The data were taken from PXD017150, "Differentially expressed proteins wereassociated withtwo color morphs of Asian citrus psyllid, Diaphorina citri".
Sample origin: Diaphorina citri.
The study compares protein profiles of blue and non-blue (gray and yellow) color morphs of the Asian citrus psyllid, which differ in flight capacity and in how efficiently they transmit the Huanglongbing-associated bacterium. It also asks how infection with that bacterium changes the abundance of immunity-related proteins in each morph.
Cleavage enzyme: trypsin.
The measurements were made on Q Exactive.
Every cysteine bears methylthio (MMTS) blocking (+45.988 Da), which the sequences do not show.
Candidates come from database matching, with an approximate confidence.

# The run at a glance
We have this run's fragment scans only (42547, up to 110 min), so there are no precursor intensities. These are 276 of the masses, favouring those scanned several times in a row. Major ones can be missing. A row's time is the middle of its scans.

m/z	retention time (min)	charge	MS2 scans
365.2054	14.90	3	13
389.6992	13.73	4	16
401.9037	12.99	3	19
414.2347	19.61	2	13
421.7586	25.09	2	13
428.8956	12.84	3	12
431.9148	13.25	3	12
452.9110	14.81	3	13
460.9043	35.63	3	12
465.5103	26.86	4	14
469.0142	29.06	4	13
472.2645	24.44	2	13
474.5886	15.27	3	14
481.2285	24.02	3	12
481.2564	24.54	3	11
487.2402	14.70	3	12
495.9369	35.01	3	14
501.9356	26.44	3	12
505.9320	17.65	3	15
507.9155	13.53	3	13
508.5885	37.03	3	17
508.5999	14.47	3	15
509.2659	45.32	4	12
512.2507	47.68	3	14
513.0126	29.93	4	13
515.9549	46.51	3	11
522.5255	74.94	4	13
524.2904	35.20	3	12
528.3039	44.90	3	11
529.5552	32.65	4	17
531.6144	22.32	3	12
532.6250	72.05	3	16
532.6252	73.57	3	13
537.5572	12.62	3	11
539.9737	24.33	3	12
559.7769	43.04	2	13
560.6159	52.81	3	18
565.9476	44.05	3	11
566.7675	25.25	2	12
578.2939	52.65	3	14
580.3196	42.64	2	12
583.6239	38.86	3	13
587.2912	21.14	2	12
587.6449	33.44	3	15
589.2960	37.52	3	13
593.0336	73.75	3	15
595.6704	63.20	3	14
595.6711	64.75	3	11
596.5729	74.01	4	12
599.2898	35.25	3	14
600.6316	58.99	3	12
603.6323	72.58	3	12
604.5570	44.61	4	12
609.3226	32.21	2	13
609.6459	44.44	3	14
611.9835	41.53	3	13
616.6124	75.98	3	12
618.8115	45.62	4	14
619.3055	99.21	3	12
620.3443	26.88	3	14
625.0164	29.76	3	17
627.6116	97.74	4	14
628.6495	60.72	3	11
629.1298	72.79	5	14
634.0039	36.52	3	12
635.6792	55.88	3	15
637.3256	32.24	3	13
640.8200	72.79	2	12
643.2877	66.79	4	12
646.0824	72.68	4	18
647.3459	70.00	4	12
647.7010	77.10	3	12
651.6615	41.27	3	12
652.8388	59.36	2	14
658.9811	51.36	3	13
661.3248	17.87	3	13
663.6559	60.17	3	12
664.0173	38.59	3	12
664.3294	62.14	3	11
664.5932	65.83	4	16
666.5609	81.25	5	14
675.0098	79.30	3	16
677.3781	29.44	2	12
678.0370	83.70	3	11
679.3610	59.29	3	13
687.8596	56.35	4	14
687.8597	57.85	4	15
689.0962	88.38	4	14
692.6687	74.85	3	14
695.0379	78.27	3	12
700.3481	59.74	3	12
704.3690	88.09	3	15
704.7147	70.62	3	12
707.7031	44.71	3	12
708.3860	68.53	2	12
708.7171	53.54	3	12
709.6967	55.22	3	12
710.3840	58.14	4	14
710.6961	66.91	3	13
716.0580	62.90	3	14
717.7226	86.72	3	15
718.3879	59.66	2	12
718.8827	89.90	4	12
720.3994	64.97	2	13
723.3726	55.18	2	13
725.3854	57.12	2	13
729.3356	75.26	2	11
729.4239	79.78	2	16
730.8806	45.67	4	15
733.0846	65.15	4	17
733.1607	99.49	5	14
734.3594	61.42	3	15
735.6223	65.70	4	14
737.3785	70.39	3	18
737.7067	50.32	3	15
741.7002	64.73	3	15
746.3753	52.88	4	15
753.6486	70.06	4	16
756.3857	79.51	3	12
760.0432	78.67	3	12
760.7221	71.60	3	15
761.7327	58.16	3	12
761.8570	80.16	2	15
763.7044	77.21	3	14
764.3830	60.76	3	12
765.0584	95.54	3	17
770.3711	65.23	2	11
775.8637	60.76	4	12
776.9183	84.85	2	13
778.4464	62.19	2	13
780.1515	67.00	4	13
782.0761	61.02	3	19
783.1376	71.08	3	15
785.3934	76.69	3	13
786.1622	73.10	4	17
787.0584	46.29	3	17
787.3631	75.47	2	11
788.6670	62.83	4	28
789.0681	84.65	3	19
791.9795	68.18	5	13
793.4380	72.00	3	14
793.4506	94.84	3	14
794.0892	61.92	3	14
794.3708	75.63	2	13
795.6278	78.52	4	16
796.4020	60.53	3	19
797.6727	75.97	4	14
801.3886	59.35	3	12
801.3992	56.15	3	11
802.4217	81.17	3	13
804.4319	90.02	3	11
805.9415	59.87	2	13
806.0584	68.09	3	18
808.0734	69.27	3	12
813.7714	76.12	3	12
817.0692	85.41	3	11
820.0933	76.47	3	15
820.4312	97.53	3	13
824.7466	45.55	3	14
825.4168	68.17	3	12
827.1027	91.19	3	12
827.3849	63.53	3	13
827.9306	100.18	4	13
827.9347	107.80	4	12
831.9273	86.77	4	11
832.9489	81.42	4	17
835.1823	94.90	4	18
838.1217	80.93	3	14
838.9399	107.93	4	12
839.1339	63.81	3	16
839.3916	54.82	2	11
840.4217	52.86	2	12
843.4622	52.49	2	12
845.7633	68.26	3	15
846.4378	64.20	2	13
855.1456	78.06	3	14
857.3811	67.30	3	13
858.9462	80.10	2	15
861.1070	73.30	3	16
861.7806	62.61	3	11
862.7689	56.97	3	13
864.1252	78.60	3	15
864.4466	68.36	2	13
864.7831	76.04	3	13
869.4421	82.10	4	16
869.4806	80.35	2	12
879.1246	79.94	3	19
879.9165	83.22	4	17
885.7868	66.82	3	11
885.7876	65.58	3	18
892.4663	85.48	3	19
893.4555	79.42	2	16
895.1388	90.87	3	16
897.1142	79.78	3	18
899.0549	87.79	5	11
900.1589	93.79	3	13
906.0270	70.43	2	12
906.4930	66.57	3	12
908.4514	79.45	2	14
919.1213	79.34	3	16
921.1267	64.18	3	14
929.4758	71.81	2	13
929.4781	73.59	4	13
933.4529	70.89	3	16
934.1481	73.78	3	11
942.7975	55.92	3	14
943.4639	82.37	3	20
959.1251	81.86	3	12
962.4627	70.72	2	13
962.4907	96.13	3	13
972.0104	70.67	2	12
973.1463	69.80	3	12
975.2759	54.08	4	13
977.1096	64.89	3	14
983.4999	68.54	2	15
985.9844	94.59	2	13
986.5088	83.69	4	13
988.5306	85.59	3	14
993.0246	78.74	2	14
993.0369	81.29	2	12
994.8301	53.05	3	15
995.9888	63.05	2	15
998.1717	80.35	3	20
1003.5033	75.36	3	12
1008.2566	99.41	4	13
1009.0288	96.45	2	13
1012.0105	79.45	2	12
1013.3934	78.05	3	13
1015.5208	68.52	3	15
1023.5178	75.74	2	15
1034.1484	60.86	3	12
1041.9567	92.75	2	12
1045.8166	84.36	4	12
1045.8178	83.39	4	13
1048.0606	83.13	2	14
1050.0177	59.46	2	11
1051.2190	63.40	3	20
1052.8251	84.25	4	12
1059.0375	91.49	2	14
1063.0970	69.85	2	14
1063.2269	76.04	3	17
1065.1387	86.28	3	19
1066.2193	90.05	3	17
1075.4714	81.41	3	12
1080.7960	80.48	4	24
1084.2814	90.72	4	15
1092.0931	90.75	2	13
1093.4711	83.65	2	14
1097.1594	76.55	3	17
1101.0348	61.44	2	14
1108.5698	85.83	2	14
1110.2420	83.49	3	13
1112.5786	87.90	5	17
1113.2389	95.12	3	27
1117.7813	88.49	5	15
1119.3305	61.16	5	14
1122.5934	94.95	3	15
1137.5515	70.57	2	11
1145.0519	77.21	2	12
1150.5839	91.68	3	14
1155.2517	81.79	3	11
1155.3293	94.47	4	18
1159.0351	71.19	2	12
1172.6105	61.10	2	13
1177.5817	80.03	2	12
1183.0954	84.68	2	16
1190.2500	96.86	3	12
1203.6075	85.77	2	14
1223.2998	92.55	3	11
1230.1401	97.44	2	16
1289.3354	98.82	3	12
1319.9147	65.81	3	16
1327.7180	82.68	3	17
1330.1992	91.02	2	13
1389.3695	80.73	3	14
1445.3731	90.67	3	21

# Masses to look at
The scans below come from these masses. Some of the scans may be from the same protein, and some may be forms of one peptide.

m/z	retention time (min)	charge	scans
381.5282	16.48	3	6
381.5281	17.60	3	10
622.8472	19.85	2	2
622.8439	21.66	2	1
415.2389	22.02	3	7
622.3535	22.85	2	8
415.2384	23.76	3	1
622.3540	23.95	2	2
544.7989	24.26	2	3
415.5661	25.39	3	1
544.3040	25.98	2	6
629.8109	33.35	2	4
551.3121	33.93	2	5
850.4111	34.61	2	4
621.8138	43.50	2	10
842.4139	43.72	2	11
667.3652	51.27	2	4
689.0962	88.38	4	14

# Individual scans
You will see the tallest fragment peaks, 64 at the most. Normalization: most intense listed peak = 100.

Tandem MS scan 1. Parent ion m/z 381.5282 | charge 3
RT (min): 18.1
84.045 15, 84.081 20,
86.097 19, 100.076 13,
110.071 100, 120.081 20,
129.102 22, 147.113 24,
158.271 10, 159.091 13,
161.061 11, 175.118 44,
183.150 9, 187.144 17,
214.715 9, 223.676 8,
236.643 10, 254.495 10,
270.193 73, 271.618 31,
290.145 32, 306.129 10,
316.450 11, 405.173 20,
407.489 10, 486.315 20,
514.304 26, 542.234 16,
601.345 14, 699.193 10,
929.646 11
Proposed peptide: RLPFSHDDR (almost certain, 99%)
Protein: arginine kinase (LOC103508767, A0A3Q0J1H2)
Fragment ions:
84.045 15 "none", 84.081 20 "none",
86.097 19 "immonium L/I", 100.076 13 "none",
110.071 100 "immonium H", 120.081 20 "immonium F",
129.102 22 "none", 147.113 24 "none",
158.271 10 "none", 159.091 13 "none",
161.061 11 "none", 175.118 44 "y1+",
183.150 9 "none", 187.144 17 "none",
214.715 9 "none", 223.676 8 "none",
236.643 10 "none", 254.495 10 "none",
270.193 73 "b2+", 271.618 31 "y4++",
290.145 32 "y2+", 306.129 10 "y5-H2O++",
316.450 11 "none", 405.173 20 "y3+",
407.489 10 "none", 486.315 20 "a4+",
514.304 26 "b4+", 542.234 16 "y4+",
601.345 14 "b5+", 699.193 10 "none",
929.646 11 "none"

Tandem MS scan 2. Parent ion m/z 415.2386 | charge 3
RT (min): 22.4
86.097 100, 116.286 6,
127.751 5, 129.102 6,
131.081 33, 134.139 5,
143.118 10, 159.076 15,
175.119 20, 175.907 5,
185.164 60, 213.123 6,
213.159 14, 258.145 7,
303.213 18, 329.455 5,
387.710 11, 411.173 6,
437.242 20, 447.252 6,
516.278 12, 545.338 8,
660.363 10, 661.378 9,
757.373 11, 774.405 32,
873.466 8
Proposed peptide: LVSAVNDIEKR (almost certain, 99%)
Protein: arginine kinase (LOC103508767, A0A3Q0J1H2)
Fragment ions:
86.097 100 "immonium L/I", 116.286 6 "none",
127.751 5 "none", 129.102 6 "none",
131.081 33 "int(SA-CO)", 134.139 5 "none",
143.118 10 "none", 159.076 15 "int(SA)",
175.119 20 "y1+", 175.907 5 "none",
185.164 60 "a2+", 213.123 6 "none",
213.159 14 "b2+", 258.145 7 "int(EK)",
303.213 18 "y2+", 329.455 5 "none",
387.710 11 "y6++", 411.173 6 "none",
437.242 20 "y7++", 447.252 6 "none",
516.278 12 "y9++", 545.338 8 "y4+",
660.363 10 "y5+", 661.378 9 "none",
757.373 11 "y6-NH3+", 774.405 32 "y6+",
873.466 8 "y7+"

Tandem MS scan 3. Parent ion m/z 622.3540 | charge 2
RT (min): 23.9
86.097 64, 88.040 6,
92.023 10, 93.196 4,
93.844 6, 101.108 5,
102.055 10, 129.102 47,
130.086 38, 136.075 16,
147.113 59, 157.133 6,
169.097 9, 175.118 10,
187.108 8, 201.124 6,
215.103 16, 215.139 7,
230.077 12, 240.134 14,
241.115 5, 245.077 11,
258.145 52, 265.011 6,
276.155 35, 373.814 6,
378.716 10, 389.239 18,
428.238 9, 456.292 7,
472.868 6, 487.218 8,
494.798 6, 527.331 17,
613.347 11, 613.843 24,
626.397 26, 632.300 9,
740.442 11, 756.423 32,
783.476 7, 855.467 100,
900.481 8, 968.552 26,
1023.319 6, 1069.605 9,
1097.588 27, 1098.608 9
Proposed peptide: RLVSAVNDIEK (almost certain, 99%)
Protein: arginine kinase (LOC103508767, A0A3Q0J1H2)
Fragment ions:
86.097 64 "immonium L/I", 88.040 6 "immonium D",
92.023 10 "none", 93.196 4 "none",
93.844 6 "none", 101.108 5 "immonium K",
102.055 10 "immonium E", 129.102 47 "y1-H2O+",
130.086 38 "y1-NH3+", 136.075 16 "none",
147.113 59 "y1+", 157.133 6 "none",
169.097 9 "int(VS-H2O)", 175.118 10 "none",
187.108 8 "int(VS)", 201.124 6 "none",
215.103 16 "none", 215.139 7 "none",
230.077 12 "int(ND)", 240.134 14 "none",
241.115 5 "none", 245.077 11 "none",
258.145 52 "y2-H2O+", 265.011 6 "none",
276.155 35 "y2+", 373.814 6 "none",
378.716 10 "none", 389.239 18 "y3+",
428.238 9 "b8++", 456.292 7 "b4+",
472.868 6 "none", 487.218 8 "none",
494.798 6 "none", 527.331 17 "b5+",
613.347 11 "precursor-H2O++", 613.843 24 "precursor-NH3++",
626.397 26 "b6+", 632.300 9 "none",
740.442 11 "b7+", 756.423 32 "none",
783.476 7 "none", 855.467 100 "b8+",
900.481 8 "none", 968.552 26 "b9+",
1023.319 6 "none", 1069.605 9 "a10+",
1097.588 27 "b10+", 1098.608 9 "none"

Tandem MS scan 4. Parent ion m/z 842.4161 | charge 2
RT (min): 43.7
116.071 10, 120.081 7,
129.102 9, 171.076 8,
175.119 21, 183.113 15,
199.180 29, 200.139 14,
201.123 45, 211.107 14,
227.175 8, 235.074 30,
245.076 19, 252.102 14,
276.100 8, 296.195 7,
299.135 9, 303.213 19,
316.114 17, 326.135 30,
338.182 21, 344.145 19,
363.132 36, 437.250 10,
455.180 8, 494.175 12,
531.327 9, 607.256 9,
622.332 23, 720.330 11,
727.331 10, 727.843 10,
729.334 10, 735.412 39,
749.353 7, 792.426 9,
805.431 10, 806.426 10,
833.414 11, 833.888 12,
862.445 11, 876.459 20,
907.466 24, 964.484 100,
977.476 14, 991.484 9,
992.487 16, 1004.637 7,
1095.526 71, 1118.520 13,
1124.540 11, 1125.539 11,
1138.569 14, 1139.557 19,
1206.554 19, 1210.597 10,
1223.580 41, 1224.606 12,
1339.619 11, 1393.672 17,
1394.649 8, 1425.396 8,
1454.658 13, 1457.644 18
Proposed peptide: LISM[+15.9949]QMGGDLGQVYR (almost certain, 99%)
Protein: arginine kinase (LOC103508767, A0A3Q0J1H2)
Fragment ions:
116.071 10 "none", 120.081 7 "none",
129.102 9 "none", 171.076 8 "none",
175.119 21 "y1+", 183.113 15 "int(IS-H2O)",
199.180 29 "a2+", 200.139 14 "none",
201.123 45 "int(IS)", 211.107 14 "none",
227.175 8 "b2+", 235.074 30 "int(SM[+15.9949])",
245.076 19 "none", 252.102 14 "none",
276.100 8 "int(M[+15.9949]Q)", 296.195 7 "b3-H2O+",
299.135 9 "none", 303.213 19 "none",
316.114 17 "none", 326.135 30 "none",
338.182 21 "y2+", 344.145 19 "none",
363.132 36 "int(SM[+15.9949]Q)", 437.250 10 "y3+",
455.180 8 "none", 494.175 12 "int(SM[+15.9949]QM)",
531.327 9 "none", 607.256 9 "none",
622.332 23 "y5+", 720.330 11 "none",
727.331 10 "none", 727.843 10 "none",
729.334 10 "y13++", 735.412 39 "y6+",
749.353 7 "none", 792.426 9 "none",
805.431 10 "none", 806.426 10 "none",
833.414 11 "precursor-H2O++", 833.888 12 "none",
862.445 11 "none", 876.459 20 "none",
907.466 24 "y8+", 964.484 100 "y9+",
977.476 14 "none", 991.484 9 "none",
992.487 16 "none", 1004.637 7 "none",
1095.526 71 "y10+", 1118.520 13 "none",
1124.540 11 "none", 1125.539 11 "none",
1138.569 14 "none", 1139.557 19 "none",
1206.554 19 "y11-NH3+", 1210.597 10 "none",
1223.580 41 "y11+", 1224.606 12 "none",
1339.619 11 "none", 1393.672 17 "none",
1394.649 8 "none", 1425.396 8 "none",
1454.658 13 "none", 1457.644 18 "y13+"

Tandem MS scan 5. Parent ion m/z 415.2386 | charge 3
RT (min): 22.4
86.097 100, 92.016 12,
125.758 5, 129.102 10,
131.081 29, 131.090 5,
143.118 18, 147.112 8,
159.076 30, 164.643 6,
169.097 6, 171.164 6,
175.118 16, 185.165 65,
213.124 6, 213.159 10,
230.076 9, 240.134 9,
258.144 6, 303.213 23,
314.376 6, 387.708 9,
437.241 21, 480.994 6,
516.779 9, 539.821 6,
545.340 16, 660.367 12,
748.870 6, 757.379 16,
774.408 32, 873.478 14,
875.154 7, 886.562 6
Same precursor as scan 2 and at about the same time. The peaks in common include scan 2's y1+, y2+, y4+, y5+, y6+, y6++, y7+ and y7++.
Proposed peptide: LVSAVNDIEKR (almost certain, 99%)
Protein: arginine kinase (LOC103508767, A0A3Q0J1H2)
Fragment ions:
86.097 100 "immonium L/I", 92.016 12 "none",
125.758 5 "none", 129.102 10 "none",
131.081 29 "int(SA-CO)", 131.090 5 "none",
143.118 18 "none", 147.112 8 "none",
159.076 30 "int(SA)", 164.643 6 "none",
169.097 6 "none", 171.164 6 "none",
175.118 16 "y1+", 185.165 65 "a2+",
213.124 6 "none", 213.159 10 "b2+",
230.076 9 "int(ND)", 240.134 9 "int(EK-H2O)",
258.144 6 "int(EK)", 303.213 23 "y2+",
314.376 6 "none", 387.708 9 "y6++",
437.241 21 "y7++", 480.994 6 "none",
516.779 9 "none", 539.821 6 "none",
545.340 16 "y4+", 660.367 12 "y5+",
748.870 6 "none", 757.379 16 "y6-NH3+",
774.408 32 "y6+", 873.478 14 "y7+",
875.154 7 "none", 886.562 6 "none"

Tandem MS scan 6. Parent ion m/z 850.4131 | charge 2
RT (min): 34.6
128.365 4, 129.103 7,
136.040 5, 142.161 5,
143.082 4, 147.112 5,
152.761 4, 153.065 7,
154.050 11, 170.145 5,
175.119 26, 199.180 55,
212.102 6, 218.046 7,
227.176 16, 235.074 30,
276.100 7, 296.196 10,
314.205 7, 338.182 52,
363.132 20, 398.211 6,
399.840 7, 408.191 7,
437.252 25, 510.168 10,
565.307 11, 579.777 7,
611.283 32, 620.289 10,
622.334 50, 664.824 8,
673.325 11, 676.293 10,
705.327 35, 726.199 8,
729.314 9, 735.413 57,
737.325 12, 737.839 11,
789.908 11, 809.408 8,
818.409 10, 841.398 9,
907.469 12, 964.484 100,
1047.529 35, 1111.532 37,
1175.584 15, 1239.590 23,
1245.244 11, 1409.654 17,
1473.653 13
Relative to scan 4, this peptide measures about 15.99 Da heavier. The peaks in common include scan 4's b2+, y1+, y2+, y3+, y5+, y6+, y8+ and y9+. Shifted by that mass, divided by the ion's charge: scan 4's y10+ to 1111.532, y11+ to 1239.590, y13+ to 1473.653, y13++ to 737.325.
Proposed peptide: LISM[+15.9949]QM[+15.9949]GGDLGQVYR (almost certain, 99%)
Protein: arginine kinase (LOC103508767, A0A3Q0J1H2)
Fragment ions:
128.365 4 "none", 129.103 7 "none",
136.040 5 "none", 142.161 5 "none",
143.082 4 "none", 147.112 5 "none",
152.761 4 "none", 153.065 7 "none",
154.050 11 "none", 170.145 5 "none",
175.119 26 "y1+", 199.180 55 "a2+",
212.102 6 "none", 218.046 7 "none",
227.176 16 "b2+", 235.074 30 "int(SM[+15.9949])",
276.100 7 "int(M[+15.9949]Q)", 296.196 10 "b3-H2O+",
314.205 7 "b3+", 338.182 52 "y2+",
363.132 20 "int(SM[+15.9949]Q)", 398.211 6 "none",
399.840 7 "none", 408.191 7 "none",
437.252 25 "y3+", 510.168 10 "int(SM[+15.9949]QM[+15.9949])",
565.307 11 "y4+", 579.777 7 "none",
611.283 32 "y11-H2O++", 620.289 10 "y11++",
622.334 50 "y5+", 664.824 8 "none",
673.325 11 "none", 676.293 10 "none",
705.327 35 "y13-CH4SO++", 726.199 8 "none",
729.314 9 "none", 735.413 57 "y6+",
737.325 12 "y13++", 737.839 11 "none",
789.908 11 "none", 809.408 8 "none",
818.409 10 "precursor-CH4SO++", 841.398 9 "precursor-H2O++",
907.469 12 "y8+", 964.484 100 "y9+",
1047.529 35 "y10-CH4SO+", 1111.532 37 "y10+",
1175.584 15 "y11-CH4SO+", 1239.590 23 "y11+",
1245.244 11 "none", 1409.654 17 "y13-CH4SO+",
1473.653 13 "y13+"

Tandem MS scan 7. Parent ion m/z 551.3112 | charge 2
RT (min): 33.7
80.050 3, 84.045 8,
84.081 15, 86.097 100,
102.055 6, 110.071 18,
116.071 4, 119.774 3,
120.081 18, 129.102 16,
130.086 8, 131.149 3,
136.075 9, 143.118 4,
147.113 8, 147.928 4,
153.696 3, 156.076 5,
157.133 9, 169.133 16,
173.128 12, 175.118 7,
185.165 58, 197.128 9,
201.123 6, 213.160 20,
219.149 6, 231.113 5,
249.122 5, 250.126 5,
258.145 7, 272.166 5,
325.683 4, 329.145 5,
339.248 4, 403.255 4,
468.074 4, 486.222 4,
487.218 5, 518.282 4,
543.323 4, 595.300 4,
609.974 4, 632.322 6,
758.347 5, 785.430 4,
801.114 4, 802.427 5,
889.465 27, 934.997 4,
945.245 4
Compared with scan 2, the neutral mass is about 142.09 Da lighter. Shared peaks include scan 2's b2+. Moved by the same mass: that scan's y4+ to 403.255 (y3+ here), y5+ to 518.282 (y4+ here), y6+ to 632.322 (y5+ here).
Proposed peptide: LVSAVNDIE[+14.0157]K (more likely than not, 80%)
Protein: arginine kinase (LOC103508767, A0A3Q0J1H2), if the peptide is right
Fragment ions:
80.050 3 "none", 84.045 8 "none",
84.081 15 "immonium K-NH3", 86.097 100 "immonium L/I",
102.055 6 "none", 110.071 18 "none",
116.071 4 "none", 119.774 3 "none",
120.081 18 "none", 129.102 16 "y1-H2O+",
130.086 8 "y1-NH3+", 131.149 3 "none",
136.075 9 "none", 143.118 4 "none",
147.113 8 "y1+", 147.928 4 "none",
153.696 3 "none", 156.076 5 "none",
157.133 9 "none", 169.133 16 "none",
173.128 12 "none", 175.118 7 "none",
185.165 58 "a2+", 197.128 9 "none",
201.123 6 "none", 213.160 20 "b2+",
219.149 6 "none", 231.113 5 "none",
249.122 5 "none", 250.126 5 "none",
258.145 7 "int(VSA)", 272.166 5 "none",
325.683 4 "none", 329.145 5 "int(VND)",
339.248 4 "none", 403.255 4 "y3+",
468.074 4 "none", 486.222 4 "int(NDIE[+14.0157])",
487.218 5 "none", 518.282 4 "y4+",
543.323 4 "none", 595.300 4 "none",
609.974 4 "none", 632.322 6 "y5+",
758.347 5 "none", 785.430 4 "none",
801.114 4 "none", 802.427 5 "y7+",
889.465 27 "y8+", 934.997 4 "none",
945.245 4 "none"

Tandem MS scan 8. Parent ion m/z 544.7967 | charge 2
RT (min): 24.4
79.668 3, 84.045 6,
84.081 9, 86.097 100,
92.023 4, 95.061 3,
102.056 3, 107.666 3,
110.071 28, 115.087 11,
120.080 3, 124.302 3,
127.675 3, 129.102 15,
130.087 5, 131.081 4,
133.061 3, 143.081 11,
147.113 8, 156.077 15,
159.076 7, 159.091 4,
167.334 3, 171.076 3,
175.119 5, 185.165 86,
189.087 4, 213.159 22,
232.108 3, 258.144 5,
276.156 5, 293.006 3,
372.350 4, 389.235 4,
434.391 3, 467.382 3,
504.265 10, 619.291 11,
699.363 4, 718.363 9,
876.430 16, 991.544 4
Relative to scan 3, this peptide measures about 155.11 Da lighter. Recurring here: that scan's y1+, y2+ and y3+.
Proposed peptide: LVSAVN[+0.9840]DIEK (almost certain, 99%)
Protein: arginine kinase (LOC103508767, A0A3Q0J1H2)
Fragment ions:
79.668 3 "none", 84.045 6 "immonium E-H2O",
84.081 9 "immonium K-NH3", 86.097 100 "immonium L/I",
92.023 4 "none", 95.061 3 "none",
102.056 3 "immonium E", 107.666 3 "none",
110.071 28 "none", 115.087 11 "none",
120.080 3 "none", 124.302 3 "none",
127.675 3 "none", 129.102 15 "y1-H2O+",
130.087 5 "y1-NH3+", 131.081 4 "int(SA-CO)",
133.061 3 "none", 143.081 11 "none",
147.113 8 "y1+", 156.077 15 "none",
159.076 7 "int(SA)", 159.091 4 "none",
167.334 3 "none", 171.076 3 "none",
175.119 5 "none", 185.165 86 "a2+",
189.087 4 "none", 213.159 22 "b2+",
232.108 3 "none", 258.144 5 "y2-H2O+",
276.156 5 "y2+", 293.006 3 "none",
372.350 4 "none", 389.235 4 "y3+",
434.391 3 "none", 467.382 3 "none",
504.265 10 "y4+", 619.291 11 "y5+",
699.363 4 "none", 718.363 9 "y6+",
876.430 16 "y8+", 991.544 4 "none"

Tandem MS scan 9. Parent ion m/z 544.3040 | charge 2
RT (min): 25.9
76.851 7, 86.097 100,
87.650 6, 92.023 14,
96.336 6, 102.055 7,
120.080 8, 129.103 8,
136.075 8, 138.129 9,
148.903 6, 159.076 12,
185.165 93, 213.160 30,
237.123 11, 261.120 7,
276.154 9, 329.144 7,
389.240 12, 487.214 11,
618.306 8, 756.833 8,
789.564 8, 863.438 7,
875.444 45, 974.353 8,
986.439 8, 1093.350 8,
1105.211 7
Against scan 8, the neutral mass is about 0.99 Da lighter. Shared peaks include scan 8's b2+, y2+ and y3+. Shifted by that mass: that scan's y5+ to 618.306, y8+ to 875.444.
Proposed peptide: LVSAVNDIEK (highly likely, 90%)
Protein: arginine kinase (LOC103508767, A0A3Q0J1H2)
Fragment ions:
76.851 7 "none", 86.097 100 "immonium L/I",
87.650 6 "none", 92.023 14 "none",
96.336 6 "none", 102.055 7 "immonium E",
120.080 8 "none", 129.103 8 "y1-H2O+",
136.075 8 "none", 138.129 9 "none",
148.903 6 "none", 159.076 12 "int(SA)",
185.165 93 "a2+", 213.160 30 "b2+",
237.123 11 "none", 261.120 7 "none",
276.154 9 "y2+", 329.144 7 "int(VND)",
389.240 12 "y3+", 487.214 11 "none",
618.306 8 "y5+", 756.833 8 "none",
789.564 8 "none", 863.438 7 "none",
875.444 45 "y8+", 974.353 8 "none",
986.439 8 "none", 1093.350 8 "none",
1105.211 7 "none"

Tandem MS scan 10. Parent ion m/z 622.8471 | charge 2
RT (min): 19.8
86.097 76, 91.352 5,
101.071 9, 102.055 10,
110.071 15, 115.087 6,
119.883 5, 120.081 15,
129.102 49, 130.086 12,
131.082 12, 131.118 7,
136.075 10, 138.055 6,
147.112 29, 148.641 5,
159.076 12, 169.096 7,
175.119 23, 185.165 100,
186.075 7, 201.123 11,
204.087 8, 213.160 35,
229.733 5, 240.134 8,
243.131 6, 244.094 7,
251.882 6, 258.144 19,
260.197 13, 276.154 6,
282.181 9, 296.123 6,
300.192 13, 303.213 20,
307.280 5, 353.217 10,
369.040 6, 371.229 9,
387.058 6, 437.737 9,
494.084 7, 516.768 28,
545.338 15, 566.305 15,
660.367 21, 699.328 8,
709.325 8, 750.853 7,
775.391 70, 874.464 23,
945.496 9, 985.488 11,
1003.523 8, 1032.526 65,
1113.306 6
Compared with scan 2, the neutral mass is about 0.99 Da heavier. Shared peaks include that scan's b2+, y1+, y2+, y4+ and y5+. Moved by the same mass, divided by the ion's charge: scan 2's y6+ to 775.391, y7+ to 874.464, y7++ to 437.737, y9++ to 516.768.
Proposed peptide: LVSAVN[+0.9840]DIEKR (almost certain, 99%)
Protein: arginine kinase (LOC103508767, A0A3Q0J1H2)
Fragment ions:
86.097 76 "immonium L/I", 91.352 5 "none",
101.071 9 "none", 102.055 10 "immonium E",
110.071 15 "none", 115.087 6 "none",
119.883 5 "none", 120.081 15 "none",
129.102 49 "none", 130.086 12 "none",
131.082 12 "int(SA-CO)", 131.118 7 "none",
136.075 10 "none", 138.055 6 "none",
147.112 29 "none", 148.641 5 "none",
159.076 12 "int(SA)", 169.096 7 "none",
175.119 23 "y1+", 185.165 100 "a2+",
186.075 7 "none", 201.123 11 "none",
204.087 8 "none", 213.160 35 "b2+",
229.733 5 "none", 240.134 8 "int(EK-H2O)",
243.131 6 "int(IE)", 244.094 7 "none",
251.882 6 "none", 258.144 19 "int(EK)",
260.197 13 "none", 276.154 6 "none",
282.181 9 "b3-H2O+", 296.123 6 "none",
300.192 13 "b3+", 303.213 20 "y2+",
307.280 5 "none", 353.217 10 "b4-H2O+",
369.040 6 "none", 371.229 9 "b4+",
387.058 6 "none", 437.737 9 "y7++",
494.084 7 "none", 516.768 28 "y9++",
545.338 15 "y4+", 566.305 15 "y10++",
660.367 21 "y5+", 699.328 8 "none",
709.325 8 "none", 750.853 7 "none",
775.391 70 "y6+", 874.464 23 "y7+",
945.496 9 "y8+", 985.488 11 "none",
1003.523 8 "none", 1032.526 65 "y9+",
1113.306 6 "none"

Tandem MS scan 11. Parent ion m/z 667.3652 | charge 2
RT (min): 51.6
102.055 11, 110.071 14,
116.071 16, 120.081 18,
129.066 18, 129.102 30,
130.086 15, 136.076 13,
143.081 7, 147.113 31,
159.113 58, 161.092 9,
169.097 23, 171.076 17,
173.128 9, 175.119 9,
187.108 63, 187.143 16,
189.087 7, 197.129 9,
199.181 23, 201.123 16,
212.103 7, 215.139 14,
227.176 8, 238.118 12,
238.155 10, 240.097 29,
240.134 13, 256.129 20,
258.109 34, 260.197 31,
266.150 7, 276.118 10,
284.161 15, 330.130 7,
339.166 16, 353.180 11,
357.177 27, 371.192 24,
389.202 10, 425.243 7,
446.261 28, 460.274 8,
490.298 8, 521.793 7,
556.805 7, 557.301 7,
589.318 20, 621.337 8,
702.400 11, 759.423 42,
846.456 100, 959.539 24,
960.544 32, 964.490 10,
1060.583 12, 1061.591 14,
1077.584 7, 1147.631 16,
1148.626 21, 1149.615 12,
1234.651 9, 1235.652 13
Proposed peptide: VSSTLSGLE[+14.0157]GELK (about even, 60%); or VSSTLSGLEGE[+14.0157]LK (less likely, 30%)
Protein: arginine kinase (LOC103508767, A0A3Q0J1H2)
Fragment ions, assuming the first:
102.055 11 "immonium E", 110.071 14 "none",
116.071 16 "none", 120.081 18 "none",
129.066 18 "none", 129.102 30 "y1-H2O+",
130.086 15 "y1-NH3+", 136.076 13 "none",
143.081 7 "none", 147.113 31 "y1+",
159.113 58 "a2+", 161.092 9 "int(ST-CO)",
169.097 23 "b2-H2O+", 171.076 17 "int(ST-H2O)",
173.128 9 "int(LS-CO)", 175.119 9 "none",
187.108 63 "b2+", 187.143 16 "int(TL-CO)",
189.087 7 "int(ST)", 197.129 9 "int(TL-H2O)",
199.181 23 "none", 201.123 16 "int(LS)",
212.103 7 "none", 215.139 14 "int(TL)",
227.176 8 "none", 238.118 12 "none",
238.155 10 "none", 240.097 29 "none",
240.134 13 "none", 256.129 20 "b3-H2O+",
258.109 34 "int(SST-H2O)", 260.197 31 "y2+",
266.150 7 "none", 276.118 10 "int(SST)",
284.161 15 "none", 330.130 7 "int(E[+14.0157]GE)",
339.166 16 "none", 353.180 11 "none",
357.177 27 "b4-H2O+", 371.192 24 "int(GLE[+14.0157]G)",
389.202 10 "int(SSTL)", 425.243 7 "none",
446.261 28 "y4+", 460.274 8 "none",
490.298 8 "none", 521.793 7 "y10-H2O++",
556.805 7 "none", 557.301 7 "none",
589.318 20 "y5+", 621.337 8 "none",
702.400 11 "y6+", 759.423 42 "y7+",
846.456 100 "y8+", 959.539 24 "y9+",
960.544 32 "none", 964.490 10 "none",
1060.583 12 "y10+", 1061.591 14 "y10+ isotope",
1077.584 7 "none", 1147.631 16 "none",
1148.626 21 "none", 1149.615 12 "none",
1234.651 9 "y12+", 1235.652 13 "none"

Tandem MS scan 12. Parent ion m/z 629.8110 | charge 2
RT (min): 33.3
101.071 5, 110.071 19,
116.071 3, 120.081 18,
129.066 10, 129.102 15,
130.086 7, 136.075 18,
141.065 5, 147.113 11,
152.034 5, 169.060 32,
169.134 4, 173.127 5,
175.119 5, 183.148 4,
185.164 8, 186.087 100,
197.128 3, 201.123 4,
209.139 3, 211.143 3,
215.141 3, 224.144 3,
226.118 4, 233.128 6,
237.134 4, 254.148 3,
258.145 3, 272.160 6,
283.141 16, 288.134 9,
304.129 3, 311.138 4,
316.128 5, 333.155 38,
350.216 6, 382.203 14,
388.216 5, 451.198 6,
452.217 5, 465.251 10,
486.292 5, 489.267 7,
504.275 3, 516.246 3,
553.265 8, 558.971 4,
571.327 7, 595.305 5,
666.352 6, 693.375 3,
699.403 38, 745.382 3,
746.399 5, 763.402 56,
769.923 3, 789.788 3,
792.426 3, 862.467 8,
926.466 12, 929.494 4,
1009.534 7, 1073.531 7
Proposed peptide: GQFYPLTGM[+15.9949]TK (almost certain, 99%)
Protein: arginine kinase (LOC103508767, A0A3Q0J1H2)
Fragment ions:
101.071 5 "immonium Q", 110.071 19 "none",
116.071 3 "none", 120.081 18 "immonium F",
129.066 10 "none", 129.102 15 "y1-H2O+",
130.086 7 "y1-NH3+", 136.075 18 "immonium Y",
141.065 5 "none", 147.113 11 "y1+",
152.034 5 "none", 169.060 32 "b2-NH3+",
169.134 4 "none", 173.127 5 "none",
175.119 5 "none", 183.148 4 "int(PL-CO)",
185.164 8 "none", 186.087 100 "b2+",
197.128 3 "int(LT-H2O)", 201.123 4 "none",
209.139 3 "none", 211.143 3 "int(PL)",
215.141 3 "int(LT)", 224.144 3 "none",
226.118 4 "none", 233.128 6 "none",
237.134 4 "none", 254.148 3 "int(LTG-H2O)",
258.145 3 "none", 272.160 6 "int(LTG)",
283.141 16 "int(FY-CO)", 288.134 9 "none",
304.129 3 "none", 311.138 4 "int(FY)",
316.128 5 "b3-NH3+", 333.155 38 "b3+",
350.216 6 "none", 382.203 14 "y7++",
388.216 5 "y4-CH4SO+", 451.198 6 "none",
452.217 5 "y4+", 465.251 10 "none",
486.292 5 "none", 489.267 7 "y5-CH4SO+",
504.275 3 "none", 516.246 3 "int(PLTGM[+15.9949])",
553.265 8 "y5+", 558.971 4 "none",
571.327 7 "none", 595.305 5 "none",
666.352 6 "y6+", 693.375 3 "none",
699.403 38 "y7-CH4SO+", 745.382 3 "none",
746.399 5 "none", 763.402 56 "y7+",
769.923 3 "none", 789.788 3 "none",
792.426 3 "none", 862.467 8 "y8-CH4SO+",
926.466 12 "y8+", 929.494 4 "none",
1009.534 7 "y9-CH4SO+", 1073.531 7 "y9+"

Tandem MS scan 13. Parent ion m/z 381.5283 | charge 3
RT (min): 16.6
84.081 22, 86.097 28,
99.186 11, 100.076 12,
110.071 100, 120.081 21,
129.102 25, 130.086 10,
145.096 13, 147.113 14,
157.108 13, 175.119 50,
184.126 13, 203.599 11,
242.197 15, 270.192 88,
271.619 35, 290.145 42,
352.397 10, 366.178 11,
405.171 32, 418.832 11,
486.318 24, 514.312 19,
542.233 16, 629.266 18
Same precursor as scan 1, but 2 min earlier. The peaks in common include that scan's b2+, b4+, y1+, y2+, y3+, y4+ and y4++.
Proposed peptide: RLPFSHDDR (almost certain, 99%)
Protein: arginine kinase (LOC103508767, A0A3Q0J1H2)
Fragment ions:
84.081 22 "none", 86.097 28 "immonium L/I",
99.186 11 "none", 100.076 12 "none",
110.071 100 "immonium H", 120.081 21 "immonium F",
129.102 25 "none", 130.086 10 "none",
145.096 13 "none", 147.113 14 "none",
157.108 13 "y1-H2O+", 175.119 50 "y1+",
184.126 13 "b3++", 203.599 11 "none",
242.197 15 "a2+", 270.192 88 "b2+",
271.619 35 "y4++", 290.145 42 "y2+",
352.397 10 "none", 366.178 11 "none",
405.171 32 "y3+", 418.832 11 "none",
486.318 24 "a4+", 514.312 19 "b4+",
542.233 16 "y4+", 629.266 18 "y5+"

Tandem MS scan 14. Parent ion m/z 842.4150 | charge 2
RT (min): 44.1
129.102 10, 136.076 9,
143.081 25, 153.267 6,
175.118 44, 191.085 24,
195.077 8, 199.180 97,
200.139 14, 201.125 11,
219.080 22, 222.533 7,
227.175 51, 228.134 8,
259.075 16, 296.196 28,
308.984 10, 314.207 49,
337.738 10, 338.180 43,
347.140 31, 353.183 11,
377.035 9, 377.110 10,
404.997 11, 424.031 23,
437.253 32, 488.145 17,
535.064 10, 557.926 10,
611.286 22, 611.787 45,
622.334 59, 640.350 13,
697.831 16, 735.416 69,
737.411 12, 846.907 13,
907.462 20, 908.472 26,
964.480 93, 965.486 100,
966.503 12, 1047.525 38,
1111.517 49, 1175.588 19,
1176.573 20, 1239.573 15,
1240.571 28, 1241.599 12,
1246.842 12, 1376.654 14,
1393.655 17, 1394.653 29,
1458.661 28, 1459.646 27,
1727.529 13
Same precursor as scan 4 and at about the same time. A modification may sit on another residue here, which would move the fragments between the two sites. The peaks in common include that scan's b2+, y1+, y2+, y3+, y5+, y6+, y8+ and y9+.
Proposed peptide: LISMQM[+15.9949]GGDLGQVYR (almost certain, 99%)
Protein: arginine kinase (LOC103508767, A0A3Q0J1H2)
Fragment ions:
129.102 10 "none", 136.076 9 "immonium Y",
143.081 25 "none", 153.267 6 "none",
175.118 44 "y1+", 191.085 24 "int(SM-CO)",
195.077 8 "none", 199.180 97 "a2+",
200.139 14 "int(QV-CO)", 201.125 11 "int(IS)",
219.080 22 "int(SM)", 222.533 7 "none",
227.175 51 "b2+", 228.134 8 "int(QV)",
259.075 16 "none", 296.196 28 "b3-H2O+",
308.984 10 "none", 314.207 49 "b3+",
337.738 10 "none", 338.180 43 "y2+",
347.140 31 "int(SMQ)", 353.183 11 "none",
377.035 9 "none", 377.110 10 "int(M[+15.9949]GGD)",
404.997 11 "none", 424.031 23 "none",
437.253 32 "y3+", 488.145 17 "none",
535.064 10 "none", 557.926 10 "none",
611.286 22 "y11-H2O++", 611.787 45 "y11-NH3++",
622.334 59 "y5+", 640.350 13 "none",
697.831 16 "none", 735.416 69 "y6+",
737.411 12 "none", 846.907 13 "none",
907.462 20 "y8+", 908.472 26 "none",
964.480 93 "y9+", 965.486 100 "y9+ isotope",
966.503 12 "none", 1047.525 38 "y10-CH4SO+",
1111.517 49 "y10+", 1175.588 19 "none",
1176.573 20 "none", 1239.573 15 "y11+",
1240.571 28 "none", 1241.599 12 "none",
1246.842 12 "none", 1376.654 14 "none",
1393.655 17 "y13-CH4SO+", 1394.653 29 "none",
1458.661 28 "none", 1459.646 27 "none",
1727.529 13 "none"

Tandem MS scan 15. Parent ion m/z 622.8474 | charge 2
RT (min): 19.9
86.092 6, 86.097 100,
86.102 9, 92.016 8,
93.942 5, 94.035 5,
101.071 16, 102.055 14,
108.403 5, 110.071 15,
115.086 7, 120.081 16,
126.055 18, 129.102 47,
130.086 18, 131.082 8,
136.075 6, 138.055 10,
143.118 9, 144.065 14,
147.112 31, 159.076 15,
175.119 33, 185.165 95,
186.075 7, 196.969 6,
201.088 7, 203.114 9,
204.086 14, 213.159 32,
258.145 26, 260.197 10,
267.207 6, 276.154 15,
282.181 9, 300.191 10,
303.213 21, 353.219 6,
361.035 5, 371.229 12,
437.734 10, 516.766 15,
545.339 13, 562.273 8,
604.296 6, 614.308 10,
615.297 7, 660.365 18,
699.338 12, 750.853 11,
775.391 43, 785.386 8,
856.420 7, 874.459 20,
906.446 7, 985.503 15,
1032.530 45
Same precursor as scan 10 and at about the same time. Recurring here: scan 10's y2+, y4+, y5+, y6+, y7+, y7++, y9+ and y9++.
Proposed peptide: LVSAVN[+0.9840]DIEKR (almost certain, 99%)
Protein: arginine kinase (LOC103508767, A0A3Q0J1H2)
Fragment ions:
86.092 6 "none", 86.097 100 "immonium L/I",
86.102 9 "none", 92.016 8 "none",
93.942 5 "none", 94.035 5 "none",
101.071 16 "none", 102.055 14 "immonium E",
108.403 5 "none", 110.071 15 "none",
115.086 7 "none", 120.081 16 "none",
126.055 18 "none", 129.102 47 "none",
130.086 18 "none", 131.082 8 "int(SA-CO)",
136.075 6 "none", 138.055 10 "none",
143.118 9 "none", 144.065 14 "none",
147.112 31 "none", 159.076 15 "int(SA)",
175.119 33 "y1+", 185.165 95 "a2+",
186.075 7 "none", 196.969 6 "none",
201.088 7 "none", 203.114 9 "none",
204.086 14 "none", 213.159 32 "b2+",
258.145 26 "int(EK)", 260.197 10 "none",
267.207 6 "none", 276.154 15 "none",
282.181 9 "b3-H2O+", 300.191 10 "b3+",
303.213 21 "y2+", 353.219 6 "b4-H2O+",
361.035 5 "none", 371.229 12 "b4+",
437.734 10 "y7++", 516.766 15 "y9++",
545.339 13 "y4+", 562.273 8 "none",
604.296 6 "none", 614.308 10 "none",
615.297 7 "none", 660.365 18 "y5+",
699.338 12 "none", 750.853 11 "none",
775.391 43 "y6+", 785.386 8 "none",
856.420 7 "none", 874.459 20 "y7+",
906.446 7 "none", 985.503 15 "none",
1032.530 45 "y9+"

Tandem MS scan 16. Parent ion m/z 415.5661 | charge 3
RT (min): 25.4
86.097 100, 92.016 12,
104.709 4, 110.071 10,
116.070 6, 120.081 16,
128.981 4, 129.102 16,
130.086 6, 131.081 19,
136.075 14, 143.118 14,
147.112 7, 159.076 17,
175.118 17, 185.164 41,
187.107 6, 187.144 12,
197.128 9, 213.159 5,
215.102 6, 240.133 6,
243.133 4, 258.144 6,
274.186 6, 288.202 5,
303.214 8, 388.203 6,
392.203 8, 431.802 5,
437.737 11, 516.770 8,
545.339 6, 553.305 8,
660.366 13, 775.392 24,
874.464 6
The same neutral mass as scan 10, in a different charge state, but 6 min later. The peaks in common include that scan's y1+, y2+, y4+, y5+, y6+, y7+, y7++ and y9++.
Proposed peptide: LVSAVN[+0.9840]DIEKR (almost certain, 99%)
Protein: arginine kinase (LOC103508767, A0A3Q0J1H2)
Fragment ions:
86.097 100 "immonium L/I", 92.016 12 "none",
104.709 4 "none", 110.071 10 "none",
116.070 6 "none", 120.081 16 "none",
128.981 4 "none", 129.102 16 "none",
130.086 6 "none", 131.081 19 "int(SA-CO)",
136.075 14 "none", 143.118 14 "none",
147.112 7 "none", 159.076 17 "int(SA)",
175.118 17 "y1+", 185.164 41 "a2+",
187.107 6 "int(VS)", 187.144 12 "none",
197.128 9 "none", 213.159 5 "b2+",
215.102 6 "int(VN[+0.9840])", 240.133 6 "int(EK-H2O)",
243.133 4 "int(IE)", 258.144 6 "int(EK)",
274.186 6 "none", 288.202 5 "none",
303.214 8 "y2+", 388.203 6 "y6++",
392.203 8 "none", 431.802 5 "none",
437.737 11 "y7++", 516.770 8 "y9++",
545.339 6 "y4+", 553.305 8 "none",
660.366 13 "y5+", 775.392 24 "y6+",
874.464 6 "y7+"

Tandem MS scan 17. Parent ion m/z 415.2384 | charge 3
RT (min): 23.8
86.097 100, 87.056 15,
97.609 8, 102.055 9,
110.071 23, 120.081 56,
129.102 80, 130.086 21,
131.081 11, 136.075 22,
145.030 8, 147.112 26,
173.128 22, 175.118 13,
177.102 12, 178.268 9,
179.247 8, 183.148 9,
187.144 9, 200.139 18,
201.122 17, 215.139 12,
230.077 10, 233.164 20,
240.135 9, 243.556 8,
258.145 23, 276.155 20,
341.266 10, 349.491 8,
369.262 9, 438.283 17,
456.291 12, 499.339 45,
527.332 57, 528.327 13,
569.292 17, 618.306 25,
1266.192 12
Same neutral mass as scan 3, at another charge and at about the same time. Recurring here: scan 3's b4+, b5+, y1+ and y2+.
Proposed peptide: RLVSAVNDIEK (almost certain, 99%)
Protein: arginine kinase (LOC103508767, A0A3Q0J1H2)
Fragment ions:
86.097 100 "immonium L/I", 87.056 15 "immonium N",
97.609 8 "none", 102.055 9 "immonium E",
110.071 23 "none", 120.081 56 "none",
129.102 80 "y1-H2O+", 130.086 21 "y1-NH3+",
131.081 11 "none", 136.075 22 "none",
145.030 8 "none", 147.112 26 "y1+",
173.128 22 "none", 175.118 13 "none",
177.102 12 "none", 178.268 9 "none",
179.247 8 "none", 183.148 9 "none",
187.144 9 "none", 200.139 18 "none",
201.122 17 "none", 215.139 12 "none",
230.077 10 "none", 233.164 20 "none",
240.135 9 "none", 243.556 8 "none",
258.145 23 "y2-H2O+", 276.155 20 "y2+",
341.266 10 "a3+", 349.491 8 "none",
369.262 9 "b3+", 438.283 17 "b4-H2O+",
456.291 12 "b4+", 499.339 45 "none",
527.332 57 "b5+", 528.327 13 "none",
569.292 17 "none", 618.306 25 "y5+",
1266.192 12 "none"

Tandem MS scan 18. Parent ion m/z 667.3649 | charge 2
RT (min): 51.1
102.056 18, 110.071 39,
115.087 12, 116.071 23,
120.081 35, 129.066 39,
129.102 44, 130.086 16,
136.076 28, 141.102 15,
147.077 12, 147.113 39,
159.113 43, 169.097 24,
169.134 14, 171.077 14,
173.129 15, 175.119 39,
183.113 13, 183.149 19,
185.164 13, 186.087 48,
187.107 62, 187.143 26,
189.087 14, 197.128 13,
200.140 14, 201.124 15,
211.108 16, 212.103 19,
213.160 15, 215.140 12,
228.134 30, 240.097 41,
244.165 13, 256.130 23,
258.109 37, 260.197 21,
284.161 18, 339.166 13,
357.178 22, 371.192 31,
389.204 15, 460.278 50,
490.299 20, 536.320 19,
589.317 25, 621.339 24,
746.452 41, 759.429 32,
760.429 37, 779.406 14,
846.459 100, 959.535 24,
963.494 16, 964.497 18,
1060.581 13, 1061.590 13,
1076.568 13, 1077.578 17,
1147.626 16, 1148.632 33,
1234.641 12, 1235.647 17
Proposed peptide: VSSTLSGLEGE[+14.0157]LK (highly likely, 85%)
Protein: arginine kinase (LOC103508767, A0A3Q0J1H2)
Fragment ions:
102.056 18 "immonium E", 110.071 39 "none",
115.087 12 "none", 116.071 23 "none",
120.081 35 "none", 129.066 39 "none",
129.102 44 "y1-H2O+", 130.086 16 "y1-NH3+",
136.076 28 "none", 141.102 15 "none",
147.077 12 "none", 147.113 39 "y1+",
159.113 43 "a2+", 169.097 24 "b2-H2O+",
169.134 14 "none", 171.077 14 "none",
173.129 15 "none", 175.119 39 "none",
183.113 13 "none", 183.149 19 "none",
185.164 13 "none", 186.087 48 "none",
187.107 62 "b2+", 187.143 26 "none",
189.087 14 "none", 197.128 13 "none",
200.140 14 "none", 201.124 15 "none",
211.108 16 "none", 212.103 19 "none",
213.160 15 "none", 215.140 12 "none",
228.134 30 "none", 240.097 41 "none",
244.165 13 "none", 256.130 23 "b3-H2O+",
258.109 37 "none", 260.197 21 "y2+",
284.161 18 "none", 339.166 13 "none",
357.178 22 "b4-H2O+", 371.192 31 "none",
389.204 15 "int(SSTL)", 460.278 50 "y4+",
490.299 20 "none", 536.320 19 "none",
589.317 25 "y5+", 621.339 24 "none",
746.452 41 "none", 759.429 32 "y7+",
760.429 37 "none", 779.406 14 "none",
846.459 100 "y8+", 959.535 24 "y9+",
963.494 16 "none", 964.497 18 "none",
1060.581 13 "y10+", 1061.590 13 "y10+ isotope",
1076.568 13 "none", 1077.578 17 "none",
1147.626 16 "y11+", 1148.632 33 "none",
1234.641 12 "y12+", 1235.647 17 "y12+ isotope"

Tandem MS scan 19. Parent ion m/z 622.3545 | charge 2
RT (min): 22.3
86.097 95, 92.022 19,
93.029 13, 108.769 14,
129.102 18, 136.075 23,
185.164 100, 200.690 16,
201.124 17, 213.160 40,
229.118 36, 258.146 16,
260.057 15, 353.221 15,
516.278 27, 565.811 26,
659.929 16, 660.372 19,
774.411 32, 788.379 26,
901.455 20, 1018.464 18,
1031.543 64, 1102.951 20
The same neutral mass as scan 2, at another charge and at about the same time. The peaks in common include that scan's b2+, y5+, y6+ and y9++.
Proposed peptide: LVSAVNDIEKR (highly likely, 90%)
Protein: arginine kinase (LOC103508767, A0A3Q0J1H2)
Fragment ions:
86.097 95 "immonium L/I", 92.022 19 "none",
93.029 13 "none", 108.769 14 "none",
129.102 18 "none", 136.075 23 "none",
185.164 100 "a2+", 200.690 16 "none",
201.124 17 "int(DI-CO)", 213.160 40 "b2+",
229.118 36 "int(DI)", 258.146 16 "int(EK)",
260.057 15 "none", 353.221 15 "b4-H2O+",
516.278 27 "y9++", 565.811 26 "y10++",
659.929 16 "none", 660.372 19 "y5+",
774.411 32 "y6+", 788.379 26 "none",
901.455 20 "none", 1018.464 18 "none",
1031.543 64 "y9+", 1102.951 20 "none"

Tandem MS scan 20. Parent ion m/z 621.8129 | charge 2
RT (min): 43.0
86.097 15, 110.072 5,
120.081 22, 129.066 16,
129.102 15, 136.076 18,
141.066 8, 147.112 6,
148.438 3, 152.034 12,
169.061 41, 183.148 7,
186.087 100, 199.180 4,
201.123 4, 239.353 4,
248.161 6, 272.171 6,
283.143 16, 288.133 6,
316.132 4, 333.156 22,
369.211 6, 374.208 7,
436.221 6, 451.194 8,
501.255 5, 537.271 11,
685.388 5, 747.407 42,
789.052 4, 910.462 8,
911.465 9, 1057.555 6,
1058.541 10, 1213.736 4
Compared with scan 12, this peptide measures about 16.00 Da lighter. Recurring here: that scan's b2+, b3+ and y1+. Shifted by that mass, divided by the ion's charge: that scan's y4+ to 436.221, y5+ to 537.271, y7+ to 747.407, y7++ to 374.208, y8+ to 910.462.
Proposed peptide: GQFYPLTGMTK (almost certain, 99%)
Protein: arginine kinase (LOC103508767, A0A3Q0J1H2)
Fragment ions:
86.097 15 "immonium L/I", 110.072 5 "none",
120.081 22 "immonium F", 129.066 16 "none",
129.102 15 "y1-H2O+", 136.076 18 "immonium Y",
141.066 8 "none", 147.112 6 "y1+",
148.438 3 "none", 152.034 12 "none",
169.061 41 "b2-NH3+", 183.148 7 "none",
186.087 100 "b2+", 199.180 4 "none",
201.123 4 "none", 239.353 4 "none",
248.161 6 "y2+", 272.171 6 "none",
283.143 16 "none", 288.133 6 "none",
316.132 4 "b3-NH3+", 333.156 22 "b3+",
369.211 6 "int(PLTG)", 374.208 7 "y7++",
436.221 6 "y4+", 451.194 8 "none",
501.255 5 "none", 537.271 11 "y5+",
685.388 5 "none", 747.407 42 "y7+",
789.052 4 "none", 910.462 8 "y8+",
911.465 9 "y8+ isotope", 1057.555 6 "y9+",
1058.541 10 "none", 1213.736 4 "none"

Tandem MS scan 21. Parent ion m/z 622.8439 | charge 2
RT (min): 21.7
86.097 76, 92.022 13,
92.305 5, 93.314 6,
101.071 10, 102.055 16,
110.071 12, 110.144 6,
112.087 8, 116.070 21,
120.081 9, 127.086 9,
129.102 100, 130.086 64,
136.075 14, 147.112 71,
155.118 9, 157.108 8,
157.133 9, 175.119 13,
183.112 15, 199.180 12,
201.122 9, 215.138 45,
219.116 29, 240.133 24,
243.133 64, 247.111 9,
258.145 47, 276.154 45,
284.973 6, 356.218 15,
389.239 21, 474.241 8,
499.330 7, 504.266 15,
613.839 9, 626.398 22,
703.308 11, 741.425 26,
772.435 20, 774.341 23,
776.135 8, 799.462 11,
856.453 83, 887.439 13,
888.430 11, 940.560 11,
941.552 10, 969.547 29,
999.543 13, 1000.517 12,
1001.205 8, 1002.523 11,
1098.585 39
Against scan 3, the neutral mass is about 0.98 Da heavier. Shared peaks include scan 3's b6+, y1+, y2+ and y3+. Shifted by that mass: that scan's b7+ to 741.425, b8+ to 856.453, b10+ to 1098.585.
Proposed peptide: RLVSAVN[+0.9840]DIEK (almost certain, 99%)
Protein: arginine kinase (LOC103508767, A0A3Q0J1H2)
Fragment ions:
86.097 76 "immonium L/I", 92.022 13 "none",
92.305 5 "none", 93.314 6 "none",
101.071 10 "none", 102.055 16 "immonium E",
110.071 12 "none", 110.144 6 "none",
112.087 8 "immonium R-NH3", 116.070 21 "none",
120.081 9 "none", 127.086 9 "none",
129.102 100 "y1-H2O+", 130.086 64 "y1-NH3+",
136.075 14 "none", 147.112 71 "y1+",
155.118 9 "none", 157.108 8 "none",
157.133 9 "none", 175.119 13 "none",
183.112 15 "none", 199.180 12 "none",
201.122 9 "none", 215.138 45 "int(IE-CO)",
219.116 29 "none", 240.133 24 "none",
243.133 64 "int(IE)", 247.111 9 "none",
258.145 47 "y2-H2O+", 276.154 45 "y2+",
284.973 6 "none", 356.218 15 "none",
389.239 21 "y3+", 474.241 8 "none",
499.330 7 "none", 504.266 15 "y4+",
613.839 9 "precursor-H2O++", 626.398 22 "b6+",
703.308 11 "none", 741.425 26 "b7+",
772.435 20 "none", 774.341 23 "none",
776.135 8 "none", 799.462 11 "none",
856.453 83 "b8+", 887.439 13 "none",
888.430 11 "none", 940.560 11 "none",
941.552 10 "none", 969.547 29 "none",
999.543 13 "none", 1000.517 12 "none",
1001.205 8 "none", 1002.523 11 "none",
1098.585 39 "b10+"

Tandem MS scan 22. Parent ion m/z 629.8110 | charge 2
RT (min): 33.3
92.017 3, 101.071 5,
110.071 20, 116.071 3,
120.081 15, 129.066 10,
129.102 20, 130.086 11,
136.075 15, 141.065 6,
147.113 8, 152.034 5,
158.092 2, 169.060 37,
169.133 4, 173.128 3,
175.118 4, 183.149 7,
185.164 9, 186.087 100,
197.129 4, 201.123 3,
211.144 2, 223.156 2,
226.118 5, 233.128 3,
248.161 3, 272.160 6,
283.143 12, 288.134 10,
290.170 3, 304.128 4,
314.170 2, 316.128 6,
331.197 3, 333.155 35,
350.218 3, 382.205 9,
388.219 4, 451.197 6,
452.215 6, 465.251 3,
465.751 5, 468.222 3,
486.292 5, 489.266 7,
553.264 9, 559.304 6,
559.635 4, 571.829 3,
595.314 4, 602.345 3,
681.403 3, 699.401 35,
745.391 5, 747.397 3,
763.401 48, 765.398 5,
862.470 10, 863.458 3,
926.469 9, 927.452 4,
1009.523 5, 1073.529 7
The same precursor as scan 12 and at about the same time. The peaks in common include that scan's b3+, y1+, y4+, y5+, y7+, y7++, y8+ and y9+.
Proposed peptide: GQFYPLTGM[+15.9949]TK (almost certain, 99%)
Protein: arginine kinase (LOC103508767, A0A3Q0J1H2)
Fragment ions:
92.017 3 "none", 101.071 5 "immonium Q",
110.071 20 "none", 116.071 3 "none",
120.081 15 "immonium F", 129.066 10 "none",
129.102 20 "y1-H2O+", 130.086 11 "y1-NH3+",
136.075 15 "immonium Y", 141.065 6 "none",
147.113 8 "y1+", 152.034 5 "none",
158.092 2 "a2+", 169.060 37 "b2-NH3+",
169.133 4 "none", 173.128 3 "none",
175.118 4 "none", 183.149 7 "int(PL-CO)",
185.164 9 "none", 186.087 100 "b2+",
197.129 4 "none", 201.123 3 "none",
211.144 2 "int(PL)", 223.156 2 "none",
226.118 5 "none", 233.128 3 "none",
248.161 3 "y2+", 272.160 6 "int(LTG)",
283.143 12 "none", 288.134 10 "none",
290.170 3 "none", 304.128 4 "none",
314.170 2 "none", 316.128 6 "b3-NH3+",
331.197 3 "y3-CH4SO+", 333.155 35 "b3+",
350.218 3 "none", 382.205 9 "y7++",
388.219 4 "y4-CH4SO+", 451.197 6 "none",
452.215 6 "y4+", 465.251 3 "none",
465.751 5 "none", 468.222 3 "none",
486.292 5 "none", 489.266 7 "y5-CH4SO+",
553.264 9 "y5+", 559.304 6 "none",
559.635 4 "none", 571.829 3 "none",
595.314 4 "none", 602.345 3 "y6-CH4SO+",
681.403 3 "none", 699.401 35 "y7-CH4SO+",
745.391 5 "y7-H2O+", 747.397 3 "none",
763.401 48 "y7+", 765.398 5 "none",
862.470 10 "y8-CH4SO+", 863.458 3 "none",
926.469 9 "y8+", 927.452 4 "none",
1009.523 5 "none", 1073.529 7 "y9+"

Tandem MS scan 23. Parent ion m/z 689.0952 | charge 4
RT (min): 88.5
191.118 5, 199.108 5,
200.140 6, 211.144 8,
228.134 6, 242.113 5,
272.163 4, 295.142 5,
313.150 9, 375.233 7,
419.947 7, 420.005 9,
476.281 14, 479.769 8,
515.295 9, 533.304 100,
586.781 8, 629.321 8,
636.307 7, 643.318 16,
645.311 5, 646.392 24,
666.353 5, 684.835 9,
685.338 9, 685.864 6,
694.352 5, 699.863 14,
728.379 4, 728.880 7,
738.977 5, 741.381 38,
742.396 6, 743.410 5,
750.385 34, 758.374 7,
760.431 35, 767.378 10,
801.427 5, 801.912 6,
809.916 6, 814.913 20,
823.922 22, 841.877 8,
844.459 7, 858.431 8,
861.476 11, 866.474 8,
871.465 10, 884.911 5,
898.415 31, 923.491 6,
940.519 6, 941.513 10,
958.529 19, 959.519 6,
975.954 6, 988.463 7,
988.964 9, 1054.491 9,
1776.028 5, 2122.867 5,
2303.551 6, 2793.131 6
Proposed peptide: LPFSHDDRLGFLTFCPTNLGTTVR (almost certain, 99%)
Protein: arginine kinase (LOC103508767, A0A3Q0J1H2)
Fragment ions:
191.118 5 "none", 199.108 5 "int(PT)",
200.140 6 "int(NL-CO)", 211.144 8 "b2+",
228.134 6 "int(NL)", 242.113 5 "none",
272.163 4 "none", 295.142 5 "int(PTN-H2O)",
313.150 9 "int(PTN)", 375.233 7 "y3+",
419.947 7 "none", 420.005 9 "none",
476.281 14 "y4+", 479.769 8 "y9++",
515.295 9 "y5-H2O+", 533.304 100 "y5+",
586.781 8 "none", 629.321 8 "none",
636.307 7 "none", 643.318 16 "b11++",
645.311 5 "none", 646.392 24 "y6+",
666.353 5 "none", 684.835 9 "precursor-NH3++++",
685.338 9 "none", 685.864 6 "none",
694.352 5 "none", 699.863 14 "b12++",
728.379 4 "none", 728.880 7 "none",
738.977 5 "none", 741.381 38 "b13-H2O++",
742.396 6 "none", 743.410 5 "y7-NH3+",
750.385 34 "b13++", 758.374 7 "none",
760.431 35 "y7+", 767.378 10 "none",
801.427 5 "none", 801.912 6 "none",
809.916 6 "none", 814.913 20 "b14-H2O++",
823.922 22 "b14++", 841.877 8 "none",
844.459 7 "y8-NH3+", 858.431 8 "none",
861.476 11 "y8+", 866.474 8 "none",
871.465 10 "none", 884.911 5 "none",
898.415 31 "b15++", 923.491 6 "none",
940.519 6 "y9-H2O+", 941.513 10 "y9-NH3+",
958.529 19 "y9+", 959.519 6 "none",
975.954 6 "none", 988.463 7 "b17-H2O++",
988.964 9 "b17-NH3++", 1054.491 9 "b18++",
1776.028 5 "none", 2122.867 5 "none",
2303.551 6 "none", 2793.131 6 "none"

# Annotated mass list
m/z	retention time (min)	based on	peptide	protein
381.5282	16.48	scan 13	RLPFSHDDR	arginine kinase (A0A3Q0J1H2)
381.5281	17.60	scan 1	RLPFSHDDR	arginine kinase (A0A3Q0J1H2)
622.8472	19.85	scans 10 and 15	LVSAVN[+0.9840]DIEKR	arginine kinase (A0A3Q0J1H2)
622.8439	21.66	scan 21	RLVSAVN[+0.9840]DIEK	arginine kinase (A0A3Q0J1H2)
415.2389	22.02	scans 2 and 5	LVSAVNDIEKR	arginine kinase (A0A3Q0J1H2)
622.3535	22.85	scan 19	LVSAVNDIEKR	arginine kinase (A0A3Q0J1H2)
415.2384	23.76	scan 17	RLVSAVNDIEK	arginine kinase (A0A3Q0J1H2)
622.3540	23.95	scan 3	RLVSAVNDIEK	arginine kinase (A0A3Q0J1H2)
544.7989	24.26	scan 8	LVSAVN[+0.9840]DIEK	arginine kinase (A0A3Q0J1H2)
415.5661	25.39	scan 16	LVSAVN[+0.9840]DIEKR	arginine kinase (A0A3Q0J1H2)
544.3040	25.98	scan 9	LVSAVNDIEK	arginine kinase (A0A3Q0J1H2)
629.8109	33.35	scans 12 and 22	GQFYPLTGM[+15.9949]TK	arginine kinase (A0A3Q0J1H2)
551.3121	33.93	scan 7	LVSAVNDIE[+14.0157]K (uncertain)	arginine kinase (A0A3Q0J1H2), if the peptide is right
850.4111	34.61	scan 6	LISM[+15.9949]QM[+15.9949]GGDLGQVYR	arginine kinase (A0A3Q0J1H2)
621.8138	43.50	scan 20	GQFYPLTGMTK	arginine kinase (A0A3Q0J1H2)
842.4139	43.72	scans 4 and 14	LISMQM[+15.9949]GGDLGQVYR	arginine kinase (A0A3Q0J1H2)
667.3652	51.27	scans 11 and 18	VSSTLSGLEGE[+14.0157]LK	arginine kinase (A0A3Q0J1H2)
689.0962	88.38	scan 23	LPFSHDDRLGFLTFCPTNLGTTVR	arginine kinase (A0A3Q0J1H2)

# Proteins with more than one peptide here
- Scans 1, 2, 3, 4, 5, 6, 8, 9, 10, 11, 12, 13, 14, 15, 16, 17, 18, 19, 20, 21, 22 and 23: 8 peptides of arginine kinase (LOC103508767, A0A3Q0J1H2). These scans cover residues 182-205 and 260-310 of its 339 residues. Scan 7 may belong here too.